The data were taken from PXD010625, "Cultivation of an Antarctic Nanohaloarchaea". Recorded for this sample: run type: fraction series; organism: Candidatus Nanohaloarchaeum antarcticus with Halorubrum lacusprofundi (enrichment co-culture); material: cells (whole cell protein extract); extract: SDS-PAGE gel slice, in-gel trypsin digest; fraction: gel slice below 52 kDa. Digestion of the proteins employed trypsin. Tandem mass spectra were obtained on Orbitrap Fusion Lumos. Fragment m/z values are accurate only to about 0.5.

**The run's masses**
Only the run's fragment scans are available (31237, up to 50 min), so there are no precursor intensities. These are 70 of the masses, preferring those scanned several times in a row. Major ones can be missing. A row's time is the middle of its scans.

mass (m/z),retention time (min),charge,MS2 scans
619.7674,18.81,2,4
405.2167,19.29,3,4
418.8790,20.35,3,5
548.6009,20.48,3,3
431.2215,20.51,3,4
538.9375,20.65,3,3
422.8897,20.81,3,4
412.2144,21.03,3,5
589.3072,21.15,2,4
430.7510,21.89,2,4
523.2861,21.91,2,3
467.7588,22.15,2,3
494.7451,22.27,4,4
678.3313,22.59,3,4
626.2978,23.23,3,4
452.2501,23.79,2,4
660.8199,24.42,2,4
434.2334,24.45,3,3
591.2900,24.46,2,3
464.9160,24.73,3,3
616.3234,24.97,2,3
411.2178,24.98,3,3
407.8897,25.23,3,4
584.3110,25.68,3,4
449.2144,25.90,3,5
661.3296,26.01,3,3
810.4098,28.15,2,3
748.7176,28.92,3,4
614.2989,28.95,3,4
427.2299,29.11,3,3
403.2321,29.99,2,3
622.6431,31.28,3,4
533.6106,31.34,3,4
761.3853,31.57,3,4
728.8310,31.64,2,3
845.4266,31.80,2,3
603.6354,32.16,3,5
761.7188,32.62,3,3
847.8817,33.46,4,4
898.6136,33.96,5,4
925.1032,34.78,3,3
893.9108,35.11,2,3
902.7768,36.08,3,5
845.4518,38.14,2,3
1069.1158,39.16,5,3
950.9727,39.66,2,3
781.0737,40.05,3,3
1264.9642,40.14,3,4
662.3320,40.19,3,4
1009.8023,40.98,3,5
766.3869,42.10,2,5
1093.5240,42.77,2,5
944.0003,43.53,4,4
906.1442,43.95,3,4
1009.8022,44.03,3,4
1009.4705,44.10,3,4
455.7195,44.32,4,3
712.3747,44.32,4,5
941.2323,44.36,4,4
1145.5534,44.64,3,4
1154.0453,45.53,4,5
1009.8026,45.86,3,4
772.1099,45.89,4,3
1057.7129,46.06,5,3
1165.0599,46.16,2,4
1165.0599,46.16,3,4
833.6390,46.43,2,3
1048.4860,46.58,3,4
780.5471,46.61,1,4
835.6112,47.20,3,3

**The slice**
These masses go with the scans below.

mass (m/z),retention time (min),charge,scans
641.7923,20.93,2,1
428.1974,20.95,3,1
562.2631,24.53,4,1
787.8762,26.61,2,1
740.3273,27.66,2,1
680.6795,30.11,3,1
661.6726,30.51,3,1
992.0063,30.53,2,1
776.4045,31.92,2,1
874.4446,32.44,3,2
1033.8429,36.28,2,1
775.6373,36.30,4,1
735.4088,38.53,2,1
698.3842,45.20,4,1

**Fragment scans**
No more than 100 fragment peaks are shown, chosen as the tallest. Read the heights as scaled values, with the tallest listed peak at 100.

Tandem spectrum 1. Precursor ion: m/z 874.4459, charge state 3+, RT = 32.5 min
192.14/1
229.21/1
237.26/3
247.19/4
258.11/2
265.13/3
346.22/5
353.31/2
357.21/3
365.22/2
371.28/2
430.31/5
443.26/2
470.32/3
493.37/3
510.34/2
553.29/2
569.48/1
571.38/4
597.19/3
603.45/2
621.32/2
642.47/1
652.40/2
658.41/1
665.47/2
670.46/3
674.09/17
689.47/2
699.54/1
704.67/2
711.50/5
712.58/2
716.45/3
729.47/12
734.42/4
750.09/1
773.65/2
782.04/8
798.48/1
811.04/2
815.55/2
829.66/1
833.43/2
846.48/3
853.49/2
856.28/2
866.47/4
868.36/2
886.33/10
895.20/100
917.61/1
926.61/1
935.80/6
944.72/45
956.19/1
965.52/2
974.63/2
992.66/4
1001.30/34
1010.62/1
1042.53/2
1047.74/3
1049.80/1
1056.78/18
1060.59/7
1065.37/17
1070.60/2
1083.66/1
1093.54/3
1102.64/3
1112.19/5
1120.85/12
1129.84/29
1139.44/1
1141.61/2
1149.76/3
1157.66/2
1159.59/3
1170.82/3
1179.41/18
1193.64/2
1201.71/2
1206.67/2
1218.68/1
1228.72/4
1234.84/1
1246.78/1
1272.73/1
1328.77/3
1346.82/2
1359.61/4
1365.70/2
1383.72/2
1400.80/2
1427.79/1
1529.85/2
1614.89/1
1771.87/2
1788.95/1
Putative peptide: YTVEQLVPETDKVQFDSPDRVR
Match confidence: near certain, 99%
Annotation:
430.31  y3
729.47  y6
365.22  y6²⁺
1346.82  y11
674.09  y11²⁺
782.04  y13²⁺
846.48  y14²⁺
895.20  y15²⁺
597.19  y15³⁺
944.72  y16²⁺
1001.30  y17²⁺
1065.37  y18²⁺
1129.84  y19²⁺
1179.41  y20²⁺
265.13  b2
493.37  b4
621.32  b5
734.42  b6
711.50  y6-H2O
974.63  y8-NH3
1102.64  y9-NH3
1328.77  y11-H2O
1771.87  y15-NH3
1120.85  y19-H2O²⁺
346.22  b3-H2O
716.45  b6-H2O
237.26  a2
886.33  y15-H2O²⁺ or y15-NH3²⁺
712.58  y6-H2O iso1

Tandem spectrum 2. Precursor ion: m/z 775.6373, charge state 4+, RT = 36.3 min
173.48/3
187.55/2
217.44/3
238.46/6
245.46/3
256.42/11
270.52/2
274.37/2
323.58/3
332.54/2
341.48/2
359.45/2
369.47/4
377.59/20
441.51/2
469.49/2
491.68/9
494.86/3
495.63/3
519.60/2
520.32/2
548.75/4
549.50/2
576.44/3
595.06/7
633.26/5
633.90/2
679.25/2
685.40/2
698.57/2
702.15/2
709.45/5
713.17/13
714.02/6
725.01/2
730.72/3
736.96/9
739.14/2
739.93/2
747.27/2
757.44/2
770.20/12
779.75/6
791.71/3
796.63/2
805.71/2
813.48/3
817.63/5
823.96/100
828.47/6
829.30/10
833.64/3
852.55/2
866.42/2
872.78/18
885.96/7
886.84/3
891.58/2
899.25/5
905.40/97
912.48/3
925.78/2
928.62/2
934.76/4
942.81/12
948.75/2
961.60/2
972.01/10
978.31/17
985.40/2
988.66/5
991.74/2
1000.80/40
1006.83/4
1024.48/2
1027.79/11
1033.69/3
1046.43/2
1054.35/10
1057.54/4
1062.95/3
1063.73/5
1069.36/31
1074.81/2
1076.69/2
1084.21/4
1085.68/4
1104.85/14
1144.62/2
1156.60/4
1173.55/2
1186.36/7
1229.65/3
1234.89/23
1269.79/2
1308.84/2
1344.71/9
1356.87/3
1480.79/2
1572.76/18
Putative peptide: ATTLPFPYAHGGDDVPGSVIDTIEANRER with an M+1 precursor
Match confidence: near certain, 99%
Annotation:
988.66  y8
494.86  y8²⁺
828.47  y15²⁺
885.96  y16²⁺
972.01  y18²⁺
1000.80  y19²⁺
1069.36  y20²⁺
1104.85  y21²⁺
736.96  y21³⁺
1186.36  y22²⁺
1234.89  y23²⁺
872.78  y24³⁺
1356.87  y25²⁺
942.81  y26³⁺
891.58  b8
1156.60  b11
757.44  y6-NH3
713.17  y20³⁺ or b14-H2O²⁺

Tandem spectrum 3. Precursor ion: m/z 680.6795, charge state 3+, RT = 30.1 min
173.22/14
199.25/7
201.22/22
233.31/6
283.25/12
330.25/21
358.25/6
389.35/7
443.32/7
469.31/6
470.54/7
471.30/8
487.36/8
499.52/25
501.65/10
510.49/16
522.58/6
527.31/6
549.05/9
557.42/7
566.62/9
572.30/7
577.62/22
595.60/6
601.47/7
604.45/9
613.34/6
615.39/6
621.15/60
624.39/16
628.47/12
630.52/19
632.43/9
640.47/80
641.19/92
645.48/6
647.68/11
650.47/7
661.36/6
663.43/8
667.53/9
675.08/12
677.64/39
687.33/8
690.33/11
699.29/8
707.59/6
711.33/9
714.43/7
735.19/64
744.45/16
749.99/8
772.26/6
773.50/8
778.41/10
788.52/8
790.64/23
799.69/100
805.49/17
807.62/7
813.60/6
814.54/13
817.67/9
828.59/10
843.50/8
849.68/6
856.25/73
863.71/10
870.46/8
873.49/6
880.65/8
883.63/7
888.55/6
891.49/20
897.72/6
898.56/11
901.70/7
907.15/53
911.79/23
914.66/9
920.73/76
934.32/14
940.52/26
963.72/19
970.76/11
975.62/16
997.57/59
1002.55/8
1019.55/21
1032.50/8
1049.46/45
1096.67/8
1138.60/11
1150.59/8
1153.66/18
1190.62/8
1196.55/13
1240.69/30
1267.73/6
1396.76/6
Putative peptide: AEELEDISGVGPSKAD(+57.02)PLR
Match confidence: very likely, 85%
Annotation:
557.42  y4
628.47  y5
843.50  y7
940.52  y8
997.57  y9
499.52  y9²⁺
1096.67  y10
549.05  y10²⁺
1153.66  y11
577.62  y11²⁺
1240.69  y12
621.15  y12²⁺
677.64  y13²⁺
735.19  y14²⁺
799.69  y15²⁺
856.25  y16²⁺
920.73  y17²⁺
201.22  b2
330.25  b3
443.32  b4
572.30  b5
687.33  b6
828.59  b16²⁺
173.22  a2
675.08  precursor-H2O³⁺

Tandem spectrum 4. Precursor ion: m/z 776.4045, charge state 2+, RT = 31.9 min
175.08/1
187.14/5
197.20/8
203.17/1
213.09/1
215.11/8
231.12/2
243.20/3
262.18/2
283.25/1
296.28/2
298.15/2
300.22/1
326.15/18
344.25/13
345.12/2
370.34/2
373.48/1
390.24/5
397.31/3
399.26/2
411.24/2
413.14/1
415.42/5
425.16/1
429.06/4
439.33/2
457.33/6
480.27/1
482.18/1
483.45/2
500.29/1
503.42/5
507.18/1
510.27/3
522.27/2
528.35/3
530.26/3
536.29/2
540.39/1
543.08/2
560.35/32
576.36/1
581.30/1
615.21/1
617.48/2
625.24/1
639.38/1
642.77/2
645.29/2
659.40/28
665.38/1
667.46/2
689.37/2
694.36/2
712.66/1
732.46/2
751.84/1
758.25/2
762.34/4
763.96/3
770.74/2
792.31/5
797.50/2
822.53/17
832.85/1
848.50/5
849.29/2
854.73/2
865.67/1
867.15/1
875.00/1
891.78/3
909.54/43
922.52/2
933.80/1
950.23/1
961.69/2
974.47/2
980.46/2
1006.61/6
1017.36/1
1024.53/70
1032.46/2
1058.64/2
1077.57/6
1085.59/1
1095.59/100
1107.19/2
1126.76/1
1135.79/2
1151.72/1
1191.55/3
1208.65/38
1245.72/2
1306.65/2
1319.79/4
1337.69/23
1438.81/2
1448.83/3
Putative peptide: LTELADSYVGLQSR
Match confidence: near certain, 99%
Annotation:
262.18  y2
390.24  y3
503.42  y4
560.35  y5
659.40  y6
822.53  y7
909.54  y8
1024.53  y9
1095.59  y10
1208.65  y11
1337.69  y12
1438.81  y13
215.11  b2
344.25  b3
457.33  b4
528.35  b5
1006.61  y9-H2O
1077.57  y10-H2O
1191.55  y11-NH3
1319.79  y12-H2O
197.20  b2-H2O
326.15  b3-H2O
510.27  b5-H2O
187.14  a2

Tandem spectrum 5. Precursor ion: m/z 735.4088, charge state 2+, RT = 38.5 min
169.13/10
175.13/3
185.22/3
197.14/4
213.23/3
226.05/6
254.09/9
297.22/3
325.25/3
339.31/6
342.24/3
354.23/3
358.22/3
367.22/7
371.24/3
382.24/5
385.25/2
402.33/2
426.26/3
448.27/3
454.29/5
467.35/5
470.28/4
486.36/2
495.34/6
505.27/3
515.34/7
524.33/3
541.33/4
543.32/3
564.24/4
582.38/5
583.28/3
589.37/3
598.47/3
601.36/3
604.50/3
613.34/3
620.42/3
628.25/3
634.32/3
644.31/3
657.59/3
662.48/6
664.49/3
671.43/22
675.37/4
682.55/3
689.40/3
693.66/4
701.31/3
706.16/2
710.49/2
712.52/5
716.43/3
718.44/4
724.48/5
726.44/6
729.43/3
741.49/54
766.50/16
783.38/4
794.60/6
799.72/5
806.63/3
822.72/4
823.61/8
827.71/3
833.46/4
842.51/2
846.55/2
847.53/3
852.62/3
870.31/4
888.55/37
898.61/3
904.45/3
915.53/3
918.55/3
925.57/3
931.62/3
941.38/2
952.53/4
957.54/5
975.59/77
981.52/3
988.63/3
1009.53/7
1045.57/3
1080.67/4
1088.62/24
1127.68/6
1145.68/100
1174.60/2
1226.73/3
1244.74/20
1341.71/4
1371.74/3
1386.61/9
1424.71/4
Putative peptide: GAPVGLSFPELNLR
Match confidence: near certain, 99%
Annotation:
175.13  y1
402.33  y3
515.34  y4
741.49  y6
888.55  y7
975.59  y8
1088.62  y9
1145.68  y10
1244.74  y11
1341.71  y12
671.43  y12²⁺
325.25  b4
382.24  b5
495.34  b6
582.38  b7
729.43  b8
385.25  y3-NH3
724.48  y6-NH3
957.54  y8-H2O
1127.68  y10-H2O
1226.73  y11-H2O
297.22  a4
354.23  a5
467.35  a6

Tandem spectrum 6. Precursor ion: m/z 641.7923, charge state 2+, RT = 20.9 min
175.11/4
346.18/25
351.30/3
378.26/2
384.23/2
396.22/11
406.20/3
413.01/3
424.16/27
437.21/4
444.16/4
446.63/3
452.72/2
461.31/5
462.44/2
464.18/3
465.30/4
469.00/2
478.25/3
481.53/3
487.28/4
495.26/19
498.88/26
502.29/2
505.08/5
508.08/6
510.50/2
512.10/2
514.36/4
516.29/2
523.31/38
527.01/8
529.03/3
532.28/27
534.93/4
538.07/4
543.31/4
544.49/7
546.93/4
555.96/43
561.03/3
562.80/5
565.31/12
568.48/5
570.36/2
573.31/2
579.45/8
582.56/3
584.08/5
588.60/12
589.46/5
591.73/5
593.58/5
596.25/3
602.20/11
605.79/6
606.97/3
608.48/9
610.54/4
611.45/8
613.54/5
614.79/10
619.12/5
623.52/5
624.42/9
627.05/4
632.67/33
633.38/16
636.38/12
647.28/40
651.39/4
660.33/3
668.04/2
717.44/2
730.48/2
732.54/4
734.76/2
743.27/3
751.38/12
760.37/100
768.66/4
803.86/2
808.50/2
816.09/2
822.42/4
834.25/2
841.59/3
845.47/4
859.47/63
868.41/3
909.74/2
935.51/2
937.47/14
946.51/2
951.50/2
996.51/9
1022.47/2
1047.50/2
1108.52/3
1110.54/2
Putative peptide: GDGGHVIDADGNR
Match confidence: near certain, 99%
Annotation:
175.11  y1
346.18  y3
461.31  y4
532.28  y5
647.28  y6
760.37  y7
859.47  y8
996.51  y9
498.88  y9²⁺
1110.54  y11
555.96  y11²⁺
424.16  b5
523.31  b6
636.38  b7
751.38  b8
822.42  b9
937.47  b10
1108.52  b12
444.16  y4-NH3
406.20  b5-H2O
396.22  a5
495.26  a6
632.67  precursor-H2O²⁺

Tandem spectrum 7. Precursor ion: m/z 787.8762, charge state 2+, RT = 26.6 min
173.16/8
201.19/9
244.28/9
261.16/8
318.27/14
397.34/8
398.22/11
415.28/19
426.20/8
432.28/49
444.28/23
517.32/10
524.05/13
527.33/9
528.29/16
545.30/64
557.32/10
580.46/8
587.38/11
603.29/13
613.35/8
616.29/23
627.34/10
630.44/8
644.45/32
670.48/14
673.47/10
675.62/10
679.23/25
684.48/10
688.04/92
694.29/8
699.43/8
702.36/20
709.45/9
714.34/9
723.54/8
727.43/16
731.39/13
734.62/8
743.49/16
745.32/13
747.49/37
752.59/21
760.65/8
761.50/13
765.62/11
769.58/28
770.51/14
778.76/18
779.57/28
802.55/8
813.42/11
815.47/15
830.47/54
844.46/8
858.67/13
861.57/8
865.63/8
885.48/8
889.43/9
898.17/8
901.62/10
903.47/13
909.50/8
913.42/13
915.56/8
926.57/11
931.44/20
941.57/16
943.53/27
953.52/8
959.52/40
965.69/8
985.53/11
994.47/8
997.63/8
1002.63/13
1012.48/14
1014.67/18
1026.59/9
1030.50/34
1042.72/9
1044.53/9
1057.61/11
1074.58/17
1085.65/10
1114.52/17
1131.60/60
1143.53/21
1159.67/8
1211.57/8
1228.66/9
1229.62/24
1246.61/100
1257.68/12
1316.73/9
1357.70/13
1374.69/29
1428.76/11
Putative peptide: AEKDGDEWVINGNK
Match confidence: near certain, 99%
Annotation:
261.16  y2
318.27  y3
432.28  y4
545.30  y5
644.45  y6
830.47  y7
959.52  y8
1074.58  y9
1131.60  y10
1246.61  y11
1374.69  y12
688.04  y12²⁺
752.59  y13²⁺
201.19  b2
444.28  b4
616.29  b6
745.32  b7
931.44  b8
1030.50  b9
1143.53  b10
1257.68  b11
1428.76  b13
415.28  y4-NH3
527.33  y5-H2O
528.29  y5-NH3
627.34  y6-NH3
813.42  y7-NH3
941.57  y8-H2O
1114.52  y10-NH3
1357.70  y12-NH3
426.20  b4-H2O
727.43  b7-H2O
913.42  b8-H2O
1012.48  b9-H2O
173.16  a2
903.47  a8
1229.62  y11-NH3 or a11

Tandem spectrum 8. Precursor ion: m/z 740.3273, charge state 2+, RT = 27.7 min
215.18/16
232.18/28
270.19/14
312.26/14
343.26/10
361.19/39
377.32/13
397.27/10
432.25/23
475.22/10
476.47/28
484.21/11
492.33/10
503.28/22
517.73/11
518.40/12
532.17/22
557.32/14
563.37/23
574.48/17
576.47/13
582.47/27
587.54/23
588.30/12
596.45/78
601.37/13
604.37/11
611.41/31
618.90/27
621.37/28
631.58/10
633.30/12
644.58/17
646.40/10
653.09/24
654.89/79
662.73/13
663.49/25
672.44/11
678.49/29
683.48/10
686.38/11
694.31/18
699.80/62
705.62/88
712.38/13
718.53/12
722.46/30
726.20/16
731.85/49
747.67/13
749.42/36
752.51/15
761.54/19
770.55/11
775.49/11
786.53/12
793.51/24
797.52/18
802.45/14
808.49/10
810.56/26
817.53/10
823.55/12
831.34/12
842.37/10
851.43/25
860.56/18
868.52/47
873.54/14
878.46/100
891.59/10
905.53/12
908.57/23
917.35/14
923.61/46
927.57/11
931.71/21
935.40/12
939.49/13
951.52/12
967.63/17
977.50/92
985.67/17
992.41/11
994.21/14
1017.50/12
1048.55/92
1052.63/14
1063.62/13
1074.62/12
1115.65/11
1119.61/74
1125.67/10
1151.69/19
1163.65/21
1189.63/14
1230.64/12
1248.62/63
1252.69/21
Putative peptide: AC(+57.02)EAAVEADADMVK
Match confidence: near certain, 99%
Annotation:
377.32  y3
492.33  y4
563.37  y5
678.49  y6
749.42  y7
878.46  y8
977.50  y9
1048.55  y10
1119.61  y11
1248.62  y12
232.18  b2
361.19  b3
432.25  b4
503.28  b5
802.45  b8
917.35  b9
1230.64  y12-H2O
343.26  b3-H2O
475.22  a5

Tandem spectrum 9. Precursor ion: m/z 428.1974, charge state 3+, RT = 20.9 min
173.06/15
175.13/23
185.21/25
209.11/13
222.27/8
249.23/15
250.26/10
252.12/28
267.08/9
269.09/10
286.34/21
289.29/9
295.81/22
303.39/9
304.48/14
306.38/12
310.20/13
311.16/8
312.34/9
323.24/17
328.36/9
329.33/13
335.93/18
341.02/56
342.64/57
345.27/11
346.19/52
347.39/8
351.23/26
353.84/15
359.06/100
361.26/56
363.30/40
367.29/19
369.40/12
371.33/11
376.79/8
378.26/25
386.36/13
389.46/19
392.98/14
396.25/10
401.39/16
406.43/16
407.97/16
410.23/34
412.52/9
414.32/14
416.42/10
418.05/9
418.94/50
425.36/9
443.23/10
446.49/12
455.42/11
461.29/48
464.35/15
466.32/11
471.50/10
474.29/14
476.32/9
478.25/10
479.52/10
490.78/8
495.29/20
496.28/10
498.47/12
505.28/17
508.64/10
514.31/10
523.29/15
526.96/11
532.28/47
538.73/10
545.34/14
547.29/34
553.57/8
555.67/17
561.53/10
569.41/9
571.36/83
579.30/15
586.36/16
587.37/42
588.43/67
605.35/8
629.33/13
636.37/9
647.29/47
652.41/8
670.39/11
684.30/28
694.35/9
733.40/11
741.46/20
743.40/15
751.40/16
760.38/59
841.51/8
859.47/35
Same neutral mass as scan 6, in a different charge state and at about the same time. The peaks in common include that scan's b8, y1, y3, y4, y5, y6, y7 and y8.
Putative peptide: GDGGHVIDADGNR
Match confidence: near certain, 99%
Annotation:
175.13  y1
346.19  y3
461.29  y4
532.28  y5
647.29  y6
760.38  y7
859.47  y8
173.06  b2
523.29  b6
636.37  b7
751.40  b8
443.23  y4-H2O
269.09  b4-H2O

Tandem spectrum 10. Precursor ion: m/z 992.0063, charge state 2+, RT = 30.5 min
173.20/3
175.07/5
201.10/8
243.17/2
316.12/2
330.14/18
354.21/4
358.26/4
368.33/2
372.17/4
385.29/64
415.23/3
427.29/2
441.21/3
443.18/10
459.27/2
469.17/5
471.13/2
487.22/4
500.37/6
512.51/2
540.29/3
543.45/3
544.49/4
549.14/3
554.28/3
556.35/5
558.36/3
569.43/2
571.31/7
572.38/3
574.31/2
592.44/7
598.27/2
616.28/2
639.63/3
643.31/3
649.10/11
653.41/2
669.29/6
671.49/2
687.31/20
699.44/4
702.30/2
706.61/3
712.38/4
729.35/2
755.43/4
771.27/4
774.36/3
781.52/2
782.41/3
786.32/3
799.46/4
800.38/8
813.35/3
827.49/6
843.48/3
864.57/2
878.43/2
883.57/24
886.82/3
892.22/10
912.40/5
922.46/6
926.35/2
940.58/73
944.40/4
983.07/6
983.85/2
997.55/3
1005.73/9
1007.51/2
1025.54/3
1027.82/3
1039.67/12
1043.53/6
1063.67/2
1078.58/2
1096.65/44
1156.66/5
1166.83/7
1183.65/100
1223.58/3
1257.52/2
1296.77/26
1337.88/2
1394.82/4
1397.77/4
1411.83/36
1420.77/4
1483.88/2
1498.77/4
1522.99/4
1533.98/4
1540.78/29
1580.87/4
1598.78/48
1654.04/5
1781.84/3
Relative to scan 3, this peptide measures about 57.02 Da lighter. The peaks in common include that scan's b2, b3, b4 and b6. Moved by the same mass: scan 3's y4 to 500.37, y5 to 571.31, y7 to 786.32, y8 to 883.57, y9 to 940.58.
Putative peptide: AEELEDISGVGPSKADPLR
Match confidence: near certain, 99%
Annotation:
175.07  y1
385.29  y3
500.37  y4
571.31  y5
699.44  y6
786.32  y7
883.57  y8
940.58  y9
1039.67  y10
1096.65  y11
1183.65  y12
592.44  y12²⁺
1296.77  y13
649.10  y13²⁺
1411.83  y14
1540.78  y15
1654.04  y16
827.49  y16²⁺
892.22  y17²⁺
201.10  b2
330.14  b3
443.18  b4
687.31  b6
800.38  b7
944.40  b9
1043.53  b10
1483.88  b15
1598.78  b16
368.33  y3-NH3
922.46  y9-H2O
1078.58  y11-H2O
669.29  b6-H2O
782.41  b7-H2O
926.35  b9-H2O
1025.54  b10-H2O
173.20  a2
415.23  a4
983.07  precursor-H2O²⁺

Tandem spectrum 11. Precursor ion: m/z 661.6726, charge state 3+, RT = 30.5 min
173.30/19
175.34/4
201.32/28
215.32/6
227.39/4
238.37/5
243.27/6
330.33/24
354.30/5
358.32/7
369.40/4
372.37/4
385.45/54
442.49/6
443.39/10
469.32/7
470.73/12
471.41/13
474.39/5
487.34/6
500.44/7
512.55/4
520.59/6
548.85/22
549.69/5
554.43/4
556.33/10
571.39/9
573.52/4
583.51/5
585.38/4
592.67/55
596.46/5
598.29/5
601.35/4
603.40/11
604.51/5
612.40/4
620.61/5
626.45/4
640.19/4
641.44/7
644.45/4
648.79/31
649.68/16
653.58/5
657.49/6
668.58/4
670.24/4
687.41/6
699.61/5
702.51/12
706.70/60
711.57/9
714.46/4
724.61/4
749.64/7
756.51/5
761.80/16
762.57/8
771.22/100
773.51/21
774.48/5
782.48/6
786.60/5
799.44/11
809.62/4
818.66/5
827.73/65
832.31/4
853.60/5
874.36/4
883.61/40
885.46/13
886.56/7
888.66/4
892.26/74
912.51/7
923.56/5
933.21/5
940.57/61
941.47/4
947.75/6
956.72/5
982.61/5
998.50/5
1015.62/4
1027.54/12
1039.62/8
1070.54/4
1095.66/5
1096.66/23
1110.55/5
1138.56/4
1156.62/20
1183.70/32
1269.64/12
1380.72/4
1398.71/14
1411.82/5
Same neutral mass as scan 10, at another charge and at about the same time. The peaks in common include that scan's y10, y11, y12, y12²⁺, y13²⁺, y14, y16²⁺ and y17²⁺.
Putative peptide: AEELEDISGVGPSKADPLR
Match confidence: near certain, 99%
Annotation:
175.34  y1
385.45  y3
500.44  y4
571.39  y5
699.61  y6
786.60  y7
883.61  y8
940.57  y9
470.73  y9²⁺
1039.62  y10
520.59  y10²⁺
1096.66  y11
548.85  y11²⁺
1183.70  y12
592.67  y12²⁺
648.79  y13²⁺
1411.82  y14
706.70  y14²⁺
771.22  y15²⁺
827.73  y16²⁺
892.26  y17²⁺
956.72  y18²⁺
201.32  b2
330.33  b3
443.39  b4
687.41  b6
782.48  b7-H2O
173.30  a2
941.47  y9 iso1

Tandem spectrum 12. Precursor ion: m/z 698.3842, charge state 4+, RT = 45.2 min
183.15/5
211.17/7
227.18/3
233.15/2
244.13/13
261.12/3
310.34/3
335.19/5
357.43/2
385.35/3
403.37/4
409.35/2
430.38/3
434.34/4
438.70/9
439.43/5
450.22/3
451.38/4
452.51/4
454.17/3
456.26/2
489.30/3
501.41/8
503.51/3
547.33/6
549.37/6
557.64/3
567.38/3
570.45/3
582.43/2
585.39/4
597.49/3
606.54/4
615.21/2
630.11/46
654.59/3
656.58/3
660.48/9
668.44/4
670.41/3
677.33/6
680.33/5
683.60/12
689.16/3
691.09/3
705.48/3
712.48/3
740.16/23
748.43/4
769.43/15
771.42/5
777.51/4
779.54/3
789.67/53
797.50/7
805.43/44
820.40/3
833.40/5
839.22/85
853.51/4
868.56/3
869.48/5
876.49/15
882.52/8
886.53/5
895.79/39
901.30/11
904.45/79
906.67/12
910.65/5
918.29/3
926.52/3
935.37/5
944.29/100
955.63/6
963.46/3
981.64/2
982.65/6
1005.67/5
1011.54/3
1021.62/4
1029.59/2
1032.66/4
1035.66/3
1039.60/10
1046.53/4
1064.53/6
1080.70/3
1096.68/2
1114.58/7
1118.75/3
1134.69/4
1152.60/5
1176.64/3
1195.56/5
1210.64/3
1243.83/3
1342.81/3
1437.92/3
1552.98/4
Putative peptide: AGAGPHGEAGVPLVVLLRDVLGYVDSTK
Match confidence: near certain, 99%
Annotation:
335.19  y3
450.22  y4
549.37  y5
712.48  y6
769.43  y7
882.52  y8
981.64  y9
683.60  y12²⁺
740.16  y13²⁺
789.67  y14²⁺
839.22  y15²⁺
895.79  y16²⁺
944.29  y17²⁺
630.11  y17³⁺
677.33  b8
748.43  b9
805.43  b10
904.45  b11
1114.58  b13
1039.60  b22²⁺
901.30  y27-H2O³⁺

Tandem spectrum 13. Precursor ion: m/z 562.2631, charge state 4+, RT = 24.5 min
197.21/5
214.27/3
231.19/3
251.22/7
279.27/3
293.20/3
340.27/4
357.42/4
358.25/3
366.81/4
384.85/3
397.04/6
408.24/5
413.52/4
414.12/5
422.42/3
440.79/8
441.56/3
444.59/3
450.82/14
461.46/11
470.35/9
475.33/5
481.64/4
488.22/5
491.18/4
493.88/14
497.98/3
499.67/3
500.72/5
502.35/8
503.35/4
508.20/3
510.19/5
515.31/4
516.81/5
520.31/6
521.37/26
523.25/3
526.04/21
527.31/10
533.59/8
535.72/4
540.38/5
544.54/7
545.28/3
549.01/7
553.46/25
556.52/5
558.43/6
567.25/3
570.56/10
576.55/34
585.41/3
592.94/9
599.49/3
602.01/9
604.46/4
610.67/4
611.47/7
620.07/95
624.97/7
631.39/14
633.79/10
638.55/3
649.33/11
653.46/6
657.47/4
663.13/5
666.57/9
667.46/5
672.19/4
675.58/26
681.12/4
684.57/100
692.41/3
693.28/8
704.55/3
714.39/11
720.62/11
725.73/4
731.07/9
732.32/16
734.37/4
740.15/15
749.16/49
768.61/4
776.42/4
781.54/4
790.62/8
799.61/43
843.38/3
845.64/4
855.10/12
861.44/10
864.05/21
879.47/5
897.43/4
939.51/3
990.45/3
Putative peptide: none found

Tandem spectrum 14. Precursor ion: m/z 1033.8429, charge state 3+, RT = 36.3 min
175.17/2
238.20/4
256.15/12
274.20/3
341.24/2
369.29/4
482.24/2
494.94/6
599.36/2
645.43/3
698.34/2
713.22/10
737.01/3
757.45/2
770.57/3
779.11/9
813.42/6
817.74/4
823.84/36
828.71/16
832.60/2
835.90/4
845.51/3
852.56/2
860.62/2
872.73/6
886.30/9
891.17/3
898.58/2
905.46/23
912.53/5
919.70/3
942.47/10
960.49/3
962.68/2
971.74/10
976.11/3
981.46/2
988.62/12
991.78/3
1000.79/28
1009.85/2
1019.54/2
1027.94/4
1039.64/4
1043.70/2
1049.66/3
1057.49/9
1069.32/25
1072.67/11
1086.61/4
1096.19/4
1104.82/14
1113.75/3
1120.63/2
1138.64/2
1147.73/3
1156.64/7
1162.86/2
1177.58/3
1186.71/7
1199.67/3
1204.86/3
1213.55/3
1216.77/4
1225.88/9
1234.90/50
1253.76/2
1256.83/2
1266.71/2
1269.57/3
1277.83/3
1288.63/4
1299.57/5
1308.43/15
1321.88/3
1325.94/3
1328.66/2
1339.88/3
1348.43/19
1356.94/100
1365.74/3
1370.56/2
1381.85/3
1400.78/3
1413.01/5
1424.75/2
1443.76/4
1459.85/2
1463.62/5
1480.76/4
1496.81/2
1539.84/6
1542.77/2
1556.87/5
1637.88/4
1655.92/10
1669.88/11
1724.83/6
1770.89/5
Putative peptide: ATTLPFPYAHGGDDVPGSVIDTIEANRER with an M+1 precursor
Match confidence: near certain, 99%
Annotation:
175.17  y1
645.43  y5
988.62  y8
1216.77  y10
1459.85  y13
1556.87  y14
779.11  y14²⁺
1655.92  y15
828.71  y15²⁺
1770.89  y16
886.30  y16²⁺
1000.79  y19²⁺
1069.32  y20²⁺
1104.82  y21²⁺
1234.90  y23²⁺
823.84  y23³⁺
1308.43  y24²⁺
1356.94  y25²⁺
274.20  b3
962.68  b9
1156.64  b11
1213.55  b12
1328.66  b13
1443.76  b14
1542.77  b15
757.45  y6-NH3
1086.61  y9-NH3
1199.67  y10-NH3
1225.88  y23-H2O²⁺
256.15  b3-H2O
369.29  b4-H2O
1138.64  b11-H2O
713.22  y20³⁺ or b14-H2O²⁺
971.74  y18²⁺ or y8-NH3

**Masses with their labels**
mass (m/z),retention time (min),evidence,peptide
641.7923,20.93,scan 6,GDGGHVIDADGNR
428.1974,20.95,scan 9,GDGGHVIDADGNR
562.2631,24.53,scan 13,not assigned
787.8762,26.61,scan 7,AEKDGDEWVINGNK
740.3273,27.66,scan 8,AC(+57.02)EAAVEADADMVK
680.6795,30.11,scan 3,AEELEDISGVGPSKAD(+57.02)PLR
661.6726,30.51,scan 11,AEELEDISGVGPSKADPLR
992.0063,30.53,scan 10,AEELEDISGVGPSKADPLR
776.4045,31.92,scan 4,LTELADSYVGLQSR
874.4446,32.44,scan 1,YTVEQLVPETDKVQFDSPDRVR
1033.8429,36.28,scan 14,ATTLPFPYAHGGDDVPGSVIDTIEANRER with an M+1 precursor
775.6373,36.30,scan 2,ATTLPFPYAHGGDDVPGSVIDTIEANRER with an M+1 precursor
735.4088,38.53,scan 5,GAPVGLSFPELNLR
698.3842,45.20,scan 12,AGAGPHGEAGVPLVVLLRDVLGYVDSTK